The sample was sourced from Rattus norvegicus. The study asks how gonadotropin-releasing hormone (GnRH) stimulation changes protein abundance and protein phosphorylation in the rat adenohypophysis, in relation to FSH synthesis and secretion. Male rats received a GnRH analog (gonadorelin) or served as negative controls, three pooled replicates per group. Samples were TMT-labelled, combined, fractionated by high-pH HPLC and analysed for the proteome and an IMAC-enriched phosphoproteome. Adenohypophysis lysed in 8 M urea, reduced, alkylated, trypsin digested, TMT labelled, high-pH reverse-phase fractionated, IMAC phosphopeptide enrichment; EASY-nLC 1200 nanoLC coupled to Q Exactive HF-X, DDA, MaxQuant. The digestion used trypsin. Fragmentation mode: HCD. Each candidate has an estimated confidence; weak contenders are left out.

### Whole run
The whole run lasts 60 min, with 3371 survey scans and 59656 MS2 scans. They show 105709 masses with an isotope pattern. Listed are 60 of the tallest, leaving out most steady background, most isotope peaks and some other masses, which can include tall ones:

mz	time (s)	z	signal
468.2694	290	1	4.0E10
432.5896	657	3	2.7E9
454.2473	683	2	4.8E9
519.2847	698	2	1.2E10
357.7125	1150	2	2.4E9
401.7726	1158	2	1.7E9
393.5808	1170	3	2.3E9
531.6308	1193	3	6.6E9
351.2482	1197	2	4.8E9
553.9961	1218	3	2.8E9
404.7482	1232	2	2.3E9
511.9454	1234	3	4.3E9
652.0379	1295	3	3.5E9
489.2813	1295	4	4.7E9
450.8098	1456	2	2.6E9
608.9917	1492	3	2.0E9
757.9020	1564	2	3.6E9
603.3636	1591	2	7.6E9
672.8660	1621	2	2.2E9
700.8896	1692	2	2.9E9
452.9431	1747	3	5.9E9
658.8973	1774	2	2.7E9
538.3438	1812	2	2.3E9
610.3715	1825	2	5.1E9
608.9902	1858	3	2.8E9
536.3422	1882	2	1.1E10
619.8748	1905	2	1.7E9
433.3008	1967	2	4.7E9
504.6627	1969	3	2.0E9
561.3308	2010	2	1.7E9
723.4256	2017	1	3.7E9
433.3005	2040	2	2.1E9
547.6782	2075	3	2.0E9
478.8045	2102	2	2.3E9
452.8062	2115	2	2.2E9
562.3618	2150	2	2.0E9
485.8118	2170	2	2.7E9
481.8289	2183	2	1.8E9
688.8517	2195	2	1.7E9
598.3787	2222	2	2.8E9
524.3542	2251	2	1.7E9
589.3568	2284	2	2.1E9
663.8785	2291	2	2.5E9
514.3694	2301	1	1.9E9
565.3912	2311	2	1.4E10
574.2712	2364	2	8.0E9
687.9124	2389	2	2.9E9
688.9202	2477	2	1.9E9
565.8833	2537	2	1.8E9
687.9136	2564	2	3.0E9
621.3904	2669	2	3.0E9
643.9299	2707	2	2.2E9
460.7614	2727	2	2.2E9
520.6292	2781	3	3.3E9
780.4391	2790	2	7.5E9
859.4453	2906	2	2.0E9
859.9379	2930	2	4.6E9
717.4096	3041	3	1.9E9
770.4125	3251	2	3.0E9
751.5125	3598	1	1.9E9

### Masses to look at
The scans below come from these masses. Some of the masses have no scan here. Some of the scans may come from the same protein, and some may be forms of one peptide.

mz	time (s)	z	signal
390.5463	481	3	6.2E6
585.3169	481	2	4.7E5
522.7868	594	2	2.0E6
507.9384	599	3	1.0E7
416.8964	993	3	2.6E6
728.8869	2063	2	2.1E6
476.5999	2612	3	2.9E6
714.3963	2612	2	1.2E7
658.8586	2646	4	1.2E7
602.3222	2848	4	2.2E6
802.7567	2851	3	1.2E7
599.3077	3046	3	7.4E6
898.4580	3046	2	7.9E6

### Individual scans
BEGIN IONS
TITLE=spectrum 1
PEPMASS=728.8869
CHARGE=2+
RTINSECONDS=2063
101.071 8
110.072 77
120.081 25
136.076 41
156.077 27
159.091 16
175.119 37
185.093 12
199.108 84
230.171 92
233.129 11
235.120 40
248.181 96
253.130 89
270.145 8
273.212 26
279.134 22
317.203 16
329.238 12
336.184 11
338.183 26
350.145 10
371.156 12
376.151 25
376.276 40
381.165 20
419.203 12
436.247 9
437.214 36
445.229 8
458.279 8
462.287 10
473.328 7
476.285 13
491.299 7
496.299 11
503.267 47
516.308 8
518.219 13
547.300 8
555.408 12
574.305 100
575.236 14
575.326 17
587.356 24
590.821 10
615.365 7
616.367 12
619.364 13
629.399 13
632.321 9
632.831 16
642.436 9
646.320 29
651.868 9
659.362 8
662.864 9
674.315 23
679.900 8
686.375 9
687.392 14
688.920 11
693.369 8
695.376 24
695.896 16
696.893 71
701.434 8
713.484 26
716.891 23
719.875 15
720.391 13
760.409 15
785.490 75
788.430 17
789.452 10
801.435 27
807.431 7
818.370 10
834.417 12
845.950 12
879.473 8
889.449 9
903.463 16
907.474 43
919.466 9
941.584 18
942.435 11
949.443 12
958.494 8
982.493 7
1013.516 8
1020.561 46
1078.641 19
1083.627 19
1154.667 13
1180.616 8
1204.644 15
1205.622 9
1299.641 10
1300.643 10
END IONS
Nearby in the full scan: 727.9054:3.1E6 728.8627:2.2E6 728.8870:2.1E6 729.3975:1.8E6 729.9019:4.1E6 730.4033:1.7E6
Identified fragments:
156.077,y1 +H
253.130,y2 +P
437.214,y4 +PS
317.203,b1 +(tmt)-S
659.362,b5
760.409,b6 +T
907.474,b7 +F
1020.561,b8 +L
1204.644,b10 +PS
235.120,y2-H2O
419.203,y4-H2O
719.875,precursor-H2O^2+
110.072,imm H
120.081,imm F
230.171,intact tag
Sequences that fit:
#1 (tmt)-SPASSTFLPSPH [0.99]

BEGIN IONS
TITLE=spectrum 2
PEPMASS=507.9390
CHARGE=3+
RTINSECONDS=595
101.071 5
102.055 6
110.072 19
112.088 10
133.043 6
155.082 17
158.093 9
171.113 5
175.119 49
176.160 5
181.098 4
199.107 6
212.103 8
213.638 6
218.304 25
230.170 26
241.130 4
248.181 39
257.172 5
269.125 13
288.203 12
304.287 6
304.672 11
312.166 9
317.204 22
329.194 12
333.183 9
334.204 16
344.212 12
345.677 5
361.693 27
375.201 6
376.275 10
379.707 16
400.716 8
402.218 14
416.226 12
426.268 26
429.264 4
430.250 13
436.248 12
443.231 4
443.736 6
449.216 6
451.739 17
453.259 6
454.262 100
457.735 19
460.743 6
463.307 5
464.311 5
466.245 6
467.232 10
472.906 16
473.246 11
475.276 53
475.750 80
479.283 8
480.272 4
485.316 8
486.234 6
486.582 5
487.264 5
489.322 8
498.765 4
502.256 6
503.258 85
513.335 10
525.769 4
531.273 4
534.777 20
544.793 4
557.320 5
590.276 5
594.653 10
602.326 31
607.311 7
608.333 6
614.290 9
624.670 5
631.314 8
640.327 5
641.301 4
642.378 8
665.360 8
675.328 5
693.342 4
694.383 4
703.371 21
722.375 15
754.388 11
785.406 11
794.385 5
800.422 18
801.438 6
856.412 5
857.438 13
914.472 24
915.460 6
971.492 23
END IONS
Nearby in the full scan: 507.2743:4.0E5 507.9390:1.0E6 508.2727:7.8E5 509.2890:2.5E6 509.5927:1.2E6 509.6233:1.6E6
Identified fragments:
175.119,y1 +R
329.194,y3 +PG
416.226,y4 +S
503.258,y5 +S
602.326,y6 +V
703.371,y7 +T
800.422,y8 +P
400.716,y8^2+
857.438,y9 +G
914.472,y10 +G
457.735,y10^2+
971.492,y11 +G
534.777,y12^2+ +P
317.204,b1 +(tmt)-S
454.262,b2 +H
608.333,b4 +PG
304.672,b4^2+
665.360,b5 +G
333.183,b5^2+
722.375,b6 +G
361.693,b6^2+
460.743,b8^2+ +PT
158.093,y1-NH3
312.166,y3-NH3
486.234,y5-NH3
525.769,y12-H2O^2+
436.248,b2-H2O
451.739,b8-H2O^2+
544.793,b10-H2O^2+
426.268,a2
694.383,a6
502.256,precursor-NH3^3+
155.082,int. PG
171.113,int. PT-CO
181.098,int. PT-H2O
199.107,int. PT
212.103,int. PGG
269.125,int. PGGG
110.072,imm H
112.088,imm R-NH3
230.170,intact tag
Sequences that fit:
#1 (tmt)-SHPGGGPTVSSPGR [0.99]

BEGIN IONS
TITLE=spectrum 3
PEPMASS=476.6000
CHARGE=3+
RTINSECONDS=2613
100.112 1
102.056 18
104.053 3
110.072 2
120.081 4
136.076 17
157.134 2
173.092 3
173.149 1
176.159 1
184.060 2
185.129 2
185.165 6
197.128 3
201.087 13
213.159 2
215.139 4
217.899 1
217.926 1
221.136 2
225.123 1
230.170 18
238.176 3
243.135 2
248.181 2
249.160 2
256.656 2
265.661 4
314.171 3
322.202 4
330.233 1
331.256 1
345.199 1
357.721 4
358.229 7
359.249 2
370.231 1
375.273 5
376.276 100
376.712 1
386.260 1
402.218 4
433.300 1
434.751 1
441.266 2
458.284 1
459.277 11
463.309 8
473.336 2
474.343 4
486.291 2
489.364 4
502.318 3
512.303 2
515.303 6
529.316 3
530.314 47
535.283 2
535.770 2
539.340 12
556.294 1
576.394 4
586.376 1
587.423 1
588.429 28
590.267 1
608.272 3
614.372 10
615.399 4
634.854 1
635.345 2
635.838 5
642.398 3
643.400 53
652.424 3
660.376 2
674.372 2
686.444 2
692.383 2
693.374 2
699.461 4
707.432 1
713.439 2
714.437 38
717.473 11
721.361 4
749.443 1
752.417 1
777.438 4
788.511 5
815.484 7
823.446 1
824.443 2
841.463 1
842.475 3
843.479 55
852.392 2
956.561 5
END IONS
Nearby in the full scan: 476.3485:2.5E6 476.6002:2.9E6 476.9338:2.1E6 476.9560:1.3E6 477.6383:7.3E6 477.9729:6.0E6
Identified fragments:
376.276,y1 +K(tmt)
463.309,y2 +S
576.394,y3 +L
707.432,y4 +M
608.272,b3 +(tmt)-MC(cam)S
721.361,b4 +L
852.392,b5 +M
359.249,y1-NH3
590.267,b3-H2O
104.053,imm M
230.170,intact tag
Sequences that fit:
#1 (tmt)-MC(cam)SLMLSK(tmt) [0.95]

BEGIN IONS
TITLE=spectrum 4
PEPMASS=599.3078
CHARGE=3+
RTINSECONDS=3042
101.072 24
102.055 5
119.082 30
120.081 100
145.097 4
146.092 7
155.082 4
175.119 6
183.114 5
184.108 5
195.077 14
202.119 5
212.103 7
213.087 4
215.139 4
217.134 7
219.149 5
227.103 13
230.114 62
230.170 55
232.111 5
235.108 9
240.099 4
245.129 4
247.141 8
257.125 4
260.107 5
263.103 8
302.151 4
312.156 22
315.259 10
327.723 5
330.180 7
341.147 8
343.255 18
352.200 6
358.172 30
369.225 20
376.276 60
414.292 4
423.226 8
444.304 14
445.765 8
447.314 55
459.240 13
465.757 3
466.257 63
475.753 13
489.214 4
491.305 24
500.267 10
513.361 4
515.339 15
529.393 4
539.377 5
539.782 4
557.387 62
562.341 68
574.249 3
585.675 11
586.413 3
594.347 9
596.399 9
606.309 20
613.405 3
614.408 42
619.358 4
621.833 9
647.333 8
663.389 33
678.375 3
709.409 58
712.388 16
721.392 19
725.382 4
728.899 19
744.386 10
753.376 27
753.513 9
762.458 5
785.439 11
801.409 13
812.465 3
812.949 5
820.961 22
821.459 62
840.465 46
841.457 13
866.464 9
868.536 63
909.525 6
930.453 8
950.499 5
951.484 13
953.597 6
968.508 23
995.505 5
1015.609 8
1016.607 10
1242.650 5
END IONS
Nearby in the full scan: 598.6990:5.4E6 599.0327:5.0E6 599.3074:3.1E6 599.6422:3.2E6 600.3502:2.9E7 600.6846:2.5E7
Identified fragments:
175.119,y1 +R
369.225,y3 +PP
500.267,y4 +M
647.333,y5 +F
744.386,y6 +P
801.409,y7 +G
930.453,y8 +E
459.240,b2 +(tmt)-ND
606.309,b3 +F
753.376,b4 +F
866.464,b5 +L
995.505,b6 +E
352.200,y3-NH3
725.382,a4
102.055,imm E
120.081,imm F
230.170,intact tag
Sequences that fit:
#1 (tmt)-NDFFLEGPFMPPR [0.99]

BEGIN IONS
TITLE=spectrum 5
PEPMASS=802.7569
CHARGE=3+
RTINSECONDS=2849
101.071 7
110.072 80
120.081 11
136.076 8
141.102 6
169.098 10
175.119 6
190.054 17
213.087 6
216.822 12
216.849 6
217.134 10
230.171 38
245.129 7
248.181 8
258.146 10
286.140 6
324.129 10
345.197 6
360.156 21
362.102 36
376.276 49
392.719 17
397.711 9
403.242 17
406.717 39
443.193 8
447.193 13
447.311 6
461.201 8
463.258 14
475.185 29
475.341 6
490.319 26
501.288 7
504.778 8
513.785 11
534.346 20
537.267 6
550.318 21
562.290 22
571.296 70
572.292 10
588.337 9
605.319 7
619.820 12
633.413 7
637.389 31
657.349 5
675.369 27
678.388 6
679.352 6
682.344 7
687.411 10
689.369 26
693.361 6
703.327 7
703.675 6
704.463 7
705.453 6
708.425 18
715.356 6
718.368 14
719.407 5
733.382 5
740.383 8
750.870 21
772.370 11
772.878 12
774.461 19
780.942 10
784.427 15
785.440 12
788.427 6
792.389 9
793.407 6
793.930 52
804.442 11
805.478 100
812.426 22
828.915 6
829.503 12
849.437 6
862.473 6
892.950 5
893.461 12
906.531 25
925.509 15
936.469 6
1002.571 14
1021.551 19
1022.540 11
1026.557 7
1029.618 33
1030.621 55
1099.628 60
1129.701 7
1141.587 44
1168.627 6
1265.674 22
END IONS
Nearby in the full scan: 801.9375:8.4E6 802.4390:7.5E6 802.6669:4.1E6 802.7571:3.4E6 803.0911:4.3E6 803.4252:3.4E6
Identified fragments:
376.276,y1 +K(tmt)
490.319,y2 +N
637.389,y3 +F
708.425,y4 +A
805.478,y5 +P
403.242,y5^2+
906.531,y6 +T
1021.551,y7 +D
1168.627,y8 +F
1265.674,y9 +P
588.337,b3 +(tmt)-PNF
675.369,b4 +S
812.426,b5 +H
406.717,b5^2+
925.509,b6 +L
463.258,b6^2+
1026.557,b7 +T
513.785,b7^2+
1141.587,b8 +D
571.296,b8^2+
619.820,b9^2+ +P
693.361,b10^2+ +F
750.870,b11^2+ +D
682.344,y10-NH3^2+
397.711,b5-H2O^2+
504.778,b7-H2O^2+
562.290,b8-H2O^2+
792.389,b12-H2O^2+
784.427,a5
141.102,int. PA-CO
169.098,int. PA
213.087,int. DP
217.134,int. PF-CO
245.129,int. PF
360.156,int. DPF
461.201,int. TDPF
475.185,int. DPFD
110.072,imm H
120.081,imm F
230.171,intact tag
Sequences that fit:
#1 (tmt)-PNFSHLTDPFDTPAFNK(tmt) [0.99]

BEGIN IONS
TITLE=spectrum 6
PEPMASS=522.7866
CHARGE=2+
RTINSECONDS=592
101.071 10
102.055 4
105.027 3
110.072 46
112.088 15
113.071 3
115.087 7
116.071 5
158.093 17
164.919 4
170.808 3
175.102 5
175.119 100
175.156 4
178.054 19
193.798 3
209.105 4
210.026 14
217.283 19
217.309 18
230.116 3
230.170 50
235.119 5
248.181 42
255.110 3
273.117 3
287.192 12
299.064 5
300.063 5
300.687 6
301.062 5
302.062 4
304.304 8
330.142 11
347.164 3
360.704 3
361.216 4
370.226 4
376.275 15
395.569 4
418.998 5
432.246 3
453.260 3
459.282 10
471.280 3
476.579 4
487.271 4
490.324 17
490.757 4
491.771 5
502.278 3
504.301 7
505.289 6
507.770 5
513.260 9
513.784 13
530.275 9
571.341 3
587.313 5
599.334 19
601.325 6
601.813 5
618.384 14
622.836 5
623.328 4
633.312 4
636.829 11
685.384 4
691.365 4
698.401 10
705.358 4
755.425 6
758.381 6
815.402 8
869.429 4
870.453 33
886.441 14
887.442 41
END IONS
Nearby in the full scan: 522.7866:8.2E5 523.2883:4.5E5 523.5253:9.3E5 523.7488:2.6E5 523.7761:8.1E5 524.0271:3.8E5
Identified fragments:
175.119,y1 +R
347.164,y3 +GD
758.381,y7
287.192,b1 +(tmt)-G
471.280,b3 +PS
599.334,b4 +Q
698.401,b5 +V
755.425,b6 +G
870.453,b7 +D
158.093,y1-NH3
273.117,y2-NH3
330.142,y3-NH3
453.260,b3-H2O
571.341,a4
513.784,precursor-H2O^2+
101.071,imm Q
112.088,imm R-NH3
230.170,intact tag
Sequences that fit:
#1 (tmt)-GPSQVGDR [0.95]

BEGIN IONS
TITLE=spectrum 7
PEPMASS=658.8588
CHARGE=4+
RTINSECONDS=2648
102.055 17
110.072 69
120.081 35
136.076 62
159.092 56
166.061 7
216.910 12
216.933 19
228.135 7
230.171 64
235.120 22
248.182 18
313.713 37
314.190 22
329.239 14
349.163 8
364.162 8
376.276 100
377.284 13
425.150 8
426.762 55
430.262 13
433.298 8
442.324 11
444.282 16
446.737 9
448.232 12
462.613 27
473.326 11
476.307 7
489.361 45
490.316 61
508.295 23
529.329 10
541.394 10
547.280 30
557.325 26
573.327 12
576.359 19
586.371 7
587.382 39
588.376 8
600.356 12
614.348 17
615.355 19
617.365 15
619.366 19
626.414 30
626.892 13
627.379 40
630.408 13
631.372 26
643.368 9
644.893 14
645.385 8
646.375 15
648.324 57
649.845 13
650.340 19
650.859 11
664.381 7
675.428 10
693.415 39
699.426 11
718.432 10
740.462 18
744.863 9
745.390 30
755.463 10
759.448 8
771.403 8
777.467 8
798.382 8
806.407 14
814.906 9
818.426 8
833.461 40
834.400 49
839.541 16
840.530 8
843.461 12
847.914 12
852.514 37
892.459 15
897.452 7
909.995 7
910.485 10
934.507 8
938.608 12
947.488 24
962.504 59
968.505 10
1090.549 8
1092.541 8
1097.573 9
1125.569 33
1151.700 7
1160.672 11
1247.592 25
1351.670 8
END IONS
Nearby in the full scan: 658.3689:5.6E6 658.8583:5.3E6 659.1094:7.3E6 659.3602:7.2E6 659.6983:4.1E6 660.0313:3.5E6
Identified fragments:
376.276,y1 +K(tmt)
490.316,y2 +N
627.379,y3 +H
314.190,y3^2+
740.462,y4 +L
839.541,y5 +V
938.608,y6 +V
1151.700,y8 +NV
576.359,y8^2+
644.893,y9^2+ +H
430.262,y9^3+
693.415,y10^2+ +P
462.613,y10^3+
843.461,y13^2+ +NAD
547.280,b3 +(tmt)-AMD
648.324,b4 +T
834.400,b5 +W
947.488,b6 +L
1247.592,b9 +NAD
798.382,b12^2+ +PHN
847.914,b13^2+ +V
897.452,b14^2+ +V
806.407,a5
349.163,int. PHN
448.232,int. PHNV
110.072,imm H
159.092,imm W
230.171,intact tag
Sequences that fit:
#1 (tmt)-AMDTWLNADPHNVVVLHNK(tmt) [0.99]
Likely also present: (tmt)-FLEVDEYPEHIK(tmt) (3+, m/z 659.70): y2 489.361, b3 619.366, b4 718.432, y4 755.463, b5 833.461, y5 852.514, b6 962.504, b7 1125.569, b9 1351.670

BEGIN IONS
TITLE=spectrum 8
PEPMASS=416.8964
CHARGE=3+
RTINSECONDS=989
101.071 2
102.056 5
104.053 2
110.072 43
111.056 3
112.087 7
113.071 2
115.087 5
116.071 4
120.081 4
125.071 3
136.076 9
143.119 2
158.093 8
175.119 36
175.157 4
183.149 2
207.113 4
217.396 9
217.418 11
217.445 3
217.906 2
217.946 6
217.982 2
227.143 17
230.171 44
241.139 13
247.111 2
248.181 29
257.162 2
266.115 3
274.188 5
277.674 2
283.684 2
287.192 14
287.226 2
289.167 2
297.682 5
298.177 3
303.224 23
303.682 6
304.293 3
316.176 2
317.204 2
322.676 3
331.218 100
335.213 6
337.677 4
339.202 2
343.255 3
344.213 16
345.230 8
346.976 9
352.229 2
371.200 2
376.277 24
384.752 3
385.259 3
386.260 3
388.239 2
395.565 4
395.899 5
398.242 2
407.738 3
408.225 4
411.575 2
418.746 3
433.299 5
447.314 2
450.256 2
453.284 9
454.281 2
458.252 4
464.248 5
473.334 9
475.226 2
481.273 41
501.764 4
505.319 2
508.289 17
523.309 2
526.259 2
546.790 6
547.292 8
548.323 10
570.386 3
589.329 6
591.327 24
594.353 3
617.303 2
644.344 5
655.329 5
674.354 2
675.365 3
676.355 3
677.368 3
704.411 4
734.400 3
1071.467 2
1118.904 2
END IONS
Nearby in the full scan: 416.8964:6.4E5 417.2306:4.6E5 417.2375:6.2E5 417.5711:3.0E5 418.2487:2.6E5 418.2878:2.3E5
Identified fragments:
175.119,y1 +R
274.188,y2 +V
508.289,y4 +YA
655.329,y5 +M(ox)
344.213,b1 +(tmt)-N
481.273,b2 +H
241.139,b2^2+
594.353,b3 +L
297.682,b3^2+
371.200,b4^2+ +M(ox)
158.093,y1-NH3
257.162,y2-NH3
591.327,y5-CH4SO
704.411,y6-CH4SO
464.248,b2-NH3
289.167,b3-NH3^2+
395.565,precursor-CH4SO^3+
104.053,imm M
110.072,imm H
112.087,imm R-NH3
136.076,imm Y
230.171,intact tag
395.899,precursor-CH4SO^3+ iso1
Sequences that fit:
#1 (tmt)-NHLM(ox)YAVR [0.99]

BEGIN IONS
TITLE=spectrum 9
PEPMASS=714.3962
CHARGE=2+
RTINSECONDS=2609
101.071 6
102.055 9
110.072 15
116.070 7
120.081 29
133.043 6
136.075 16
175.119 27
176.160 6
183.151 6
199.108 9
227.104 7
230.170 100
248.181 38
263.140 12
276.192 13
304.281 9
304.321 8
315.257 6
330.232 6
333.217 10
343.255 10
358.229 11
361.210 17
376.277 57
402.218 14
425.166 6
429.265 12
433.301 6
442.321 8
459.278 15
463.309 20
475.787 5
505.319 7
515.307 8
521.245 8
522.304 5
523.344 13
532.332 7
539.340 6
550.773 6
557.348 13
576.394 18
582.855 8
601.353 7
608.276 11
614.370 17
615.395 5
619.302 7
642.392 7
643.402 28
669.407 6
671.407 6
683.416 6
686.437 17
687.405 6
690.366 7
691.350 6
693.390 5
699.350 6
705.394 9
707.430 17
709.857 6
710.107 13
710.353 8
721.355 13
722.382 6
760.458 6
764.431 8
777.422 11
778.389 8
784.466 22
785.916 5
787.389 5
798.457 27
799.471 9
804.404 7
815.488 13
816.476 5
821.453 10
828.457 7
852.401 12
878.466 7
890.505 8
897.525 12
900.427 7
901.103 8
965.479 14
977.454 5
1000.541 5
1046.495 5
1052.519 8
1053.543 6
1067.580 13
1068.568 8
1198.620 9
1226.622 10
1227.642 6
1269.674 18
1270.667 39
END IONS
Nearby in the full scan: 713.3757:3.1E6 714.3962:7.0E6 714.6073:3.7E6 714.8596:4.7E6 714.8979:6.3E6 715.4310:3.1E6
Same neutral mass as scan 3, in a different charge state and at about the same time. Shared peaks include that scan's b3, b4, b5, y1, y2, y3 and y4.
Identified fragments:
376.277,y1 +K(tmt)
463.309,y2 +S
576.394,y3 +L
707.430,y4 +M
1067.580,y7 +C(cam)SL
361.210,b1 +(tmt)-M
521.245,b2 +C(cam)
608.276,b3 +S
721.355,b4 +L
852.401,b5 +M
965.479,b6 +L
1052.519,b7 +S
333.217,a1
705.394,precursor-H2O^2+
133.043,imm C(cam)
230.170,intact tag
Sequences that fit:
#1 (tmt)-MC(cam)SLMLSK(tmt) [0.99]

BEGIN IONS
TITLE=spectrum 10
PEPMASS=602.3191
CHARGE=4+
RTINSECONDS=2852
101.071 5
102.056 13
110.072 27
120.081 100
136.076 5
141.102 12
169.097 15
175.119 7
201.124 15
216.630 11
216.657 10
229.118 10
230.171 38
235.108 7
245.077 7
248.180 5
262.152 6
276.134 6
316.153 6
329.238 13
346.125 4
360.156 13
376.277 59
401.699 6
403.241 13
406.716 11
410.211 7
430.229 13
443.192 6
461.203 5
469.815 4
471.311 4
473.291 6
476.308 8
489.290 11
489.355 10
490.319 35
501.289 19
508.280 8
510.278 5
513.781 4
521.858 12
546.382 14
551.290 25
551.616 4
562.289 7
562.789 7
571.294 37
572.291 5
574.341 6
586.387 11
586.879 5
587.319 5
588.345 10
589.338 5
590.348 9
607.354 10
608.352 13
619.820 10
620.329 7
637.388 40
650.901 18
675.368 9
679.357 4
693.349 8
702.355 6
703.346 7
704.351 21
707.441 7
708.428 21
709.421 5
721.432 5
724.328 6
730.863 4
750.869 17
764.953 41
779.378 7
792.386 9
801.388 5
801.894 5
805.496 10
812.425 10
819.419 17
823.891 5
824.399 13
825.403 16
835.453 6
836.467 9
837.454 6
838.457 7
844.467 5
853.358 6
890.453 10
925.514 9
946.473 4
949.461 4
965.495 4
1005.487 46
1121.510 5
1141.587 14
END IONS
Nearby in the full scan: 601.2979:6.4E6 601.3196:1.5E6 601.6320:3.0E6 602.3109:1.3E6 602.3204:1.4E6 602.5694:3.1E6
The same neutral mass as scan 5, in a different charge state and at about the same time. Recurring here: scan 5's b9^2+, b10^2+, b11^2+, y1, y2, y3, y4 and y5^2+.
Identified fragments:
376.277,y1 +K(tmt)
490.319,y2 +N
637.388,y3 +F
708.428,y4 +A
403.241,y5^2+ +P
675.368,b4
812.425,b5 +H
406.716,b5^2+
925.514,b6 +L
513.781,b7^2+ +T
1141.587,b8 +D
571.294,b8^2+
619.820,b9^2+ +P
693.349,b10^2+ +F
750.869,b11^2+ +D
801.388,b12^2+ +T
473.291,y2-NH3
562.289,b8-H2O^2+
562.789,b8-NH3^2+
792.386,b12-H2O^2+
360.156,int. DPF
461.203,int. TDPF
110.072,imm H
120.081,imm F
230.171,intact tag
801.894,b12^2+ iso1
Sequences that fit:
#1 (tmt)-PNFSHLTDPFDTPAFNK(tmt) [0.99]

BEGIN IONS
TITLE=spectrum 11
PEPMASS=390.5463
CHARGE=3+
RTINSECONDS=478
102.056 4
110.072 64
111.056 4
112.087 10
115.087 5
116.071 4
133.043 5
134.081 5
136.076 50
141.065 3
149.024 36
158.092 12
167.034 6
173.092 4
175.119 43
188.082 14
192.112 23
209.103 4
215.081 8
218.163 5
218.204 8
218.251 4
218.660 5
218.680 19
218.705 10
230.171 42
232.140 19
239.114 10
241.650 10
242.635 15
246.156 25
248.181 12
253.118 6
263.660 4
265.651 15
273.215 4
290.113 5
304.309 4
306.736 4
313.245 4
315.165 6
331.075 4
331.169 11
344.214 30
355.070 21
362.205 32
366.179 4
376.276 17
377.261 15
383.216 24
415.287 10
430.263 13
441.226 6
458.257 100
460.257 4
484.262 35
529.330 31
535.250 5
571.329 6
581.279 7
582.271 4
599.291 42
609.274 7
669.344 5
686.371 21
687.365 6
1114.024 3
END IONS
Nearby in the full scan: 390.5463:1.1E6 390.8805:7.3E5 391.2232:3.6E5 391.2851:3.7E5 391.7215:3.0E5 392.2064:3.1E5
Identified fragments:
175.119,y1 +R
246.156,y2 +A
383.216,y3 +H
192.112,y3^2+
484.262,y4 +T
242.635,y4^2+
599.291,y5 +D
344.214,b1 +(tmt)-N
458.257,b2 +N
686.371,b4 +ID
158.092,y1-NH3
581.279,y5-H2O
582.271,y5-NH3
441.226,b2-NH3
669.344,b4-NH3
430.263,a2
209.103,int. HA
239.114,int. TH
110.072,imm H
112.087,imm R-NH3
230.171,intact tag
Sequences that fit:
#1 (tmt)-NNIDTHAR [0.99]

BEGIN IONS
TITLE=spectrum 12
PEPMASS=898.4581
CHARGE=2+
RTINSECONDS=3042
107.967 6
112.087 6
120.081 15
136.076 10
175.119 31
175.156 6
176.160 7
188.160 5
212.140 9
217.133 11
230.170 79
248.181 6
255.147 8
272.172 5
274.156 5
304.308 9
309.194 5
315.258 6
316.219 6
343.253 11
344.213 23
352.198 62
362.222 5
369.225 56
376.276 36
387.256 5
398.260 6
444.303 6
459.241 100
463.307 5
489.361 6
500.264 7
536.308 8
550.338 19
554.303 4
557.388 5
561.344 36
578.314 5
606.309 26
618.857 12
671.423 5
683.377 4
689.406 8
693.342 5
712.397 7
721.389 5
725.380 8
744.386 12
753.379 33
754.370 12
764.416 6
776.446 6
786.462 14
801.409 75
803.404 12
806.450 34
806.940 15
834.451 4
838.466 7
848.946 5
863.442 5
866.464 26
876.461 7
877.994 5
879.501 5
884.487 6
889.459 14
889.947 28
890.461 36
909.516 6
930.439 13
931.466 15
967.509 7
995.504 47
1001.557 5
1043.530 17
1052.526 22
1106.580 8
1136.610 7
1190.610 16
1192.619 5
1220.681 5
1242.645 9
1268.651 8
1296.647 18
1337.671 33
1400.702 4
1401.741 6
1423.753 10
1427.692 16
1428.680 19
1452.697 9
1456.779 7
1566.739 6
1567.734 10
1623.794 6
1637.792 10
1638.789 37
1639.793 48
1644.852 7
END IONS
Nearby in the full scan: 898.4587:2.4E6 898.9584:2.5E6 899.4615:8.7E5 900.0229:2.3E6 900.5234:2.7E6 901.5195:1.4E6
Same neutral mass as scan 4, in a different charge state and at about the same time. The peaks in common include that scan's b4, b5, b6, y1, y3, y4, y6 and y7.
Identified fragments:
175.119,y1 +R
272.172,y2 +P
369.225,y3 +P
500.264,y4 +M
744.386,y6 +PF
801.409,y7 +G
1043.530,y9 +LE
1190.610,y10 +F
1337.671,y11 +F
1452.697,y12 +D
344.213,b1 +(tmt)-N
459.241,b2 +D
606.309,b3 +F
753.379,b4 +F
866.464,b5 +L
995.504,b6 +E
1052.526,b7 +G
1296.647,b9 +PF
1427.692,b10 +M
255.147,y2-NH3
352.198,y3-NH3
316.219,a1
578.314,a3
725.380,a4
838.466,a5
967.509,a6
1268.651,a9
889.459,precursor-H2O^2+
889.947,precursor-NH3^2+
112.087,imm R-NH3
120.081,imm F
230.170,intact tag
Sequences that fit:
#1 (tmt)-NDFFLEGPFMPPR [0.99]

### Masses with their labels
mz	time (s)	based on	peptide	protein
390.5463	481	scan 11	(tmt)-NNIDTHAR	Nrdc
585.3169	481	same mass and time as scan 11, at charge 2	(tmt)-NNIDTHAR	Nrdc
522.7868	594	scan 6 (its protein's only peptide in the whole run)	(tmt)-GPSQVGDR	Acot11 (rests on one peptide)
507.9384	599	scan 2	(tmt)-SHPGGGPTVSSPGR	Tns1
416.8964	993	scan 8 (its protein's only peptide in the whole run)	(tmt)-NHLM(ox)YAVR	Tsc22d3 (rests on one peptide)
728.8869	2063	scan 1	(tmt)-SPASSTFLPSPH	Tns1
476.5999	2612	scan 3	(tmt)-MC(cam)SLMLSK(tmt)	Eif4g2
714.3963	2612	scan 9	(tmt)-MC(cam)SLMLSK(tmt)	Eif4g2
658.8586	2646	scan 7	(tmt)-AMDTWLNADPHNVVVLHNK(tmt)	Tns1
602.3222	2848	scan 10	(tmt)-PNFSHLTDPFDTPAFNK(tmt)	Nrdc
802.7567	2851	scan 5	(tmt)-PNFSHLTDPFDTPAFNK(tmt)	Nrdc
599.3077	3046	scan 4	(tmt)-NDFFLEGPFMPPR	Eif4g2
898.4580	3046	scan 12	(tmt)-NDFFLEGPFMPPR	Eif4g2

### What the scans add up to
- Scans 1, 2 and 7: 3 peptides of Tensin 1 (Tns1, A0A8I6A656). These scans cover residues 269-287, 638-651 and 990-1001 of its 1916 residues.
- Scans 3, 4, 9 and 12: 2 peptides of Eukaryotic translation initiation factor 4 gamma 2 (Eif4g2, A0ABZ3NNC4). These scans cover residues 281-288 and 347-359 of its 906 residues.
- Scans 5, 10 and 11: 2 peptides of Nardilysin (Nrdc, P47245). These scans cover residues 369-376 and 422-438 of its 1161 residues.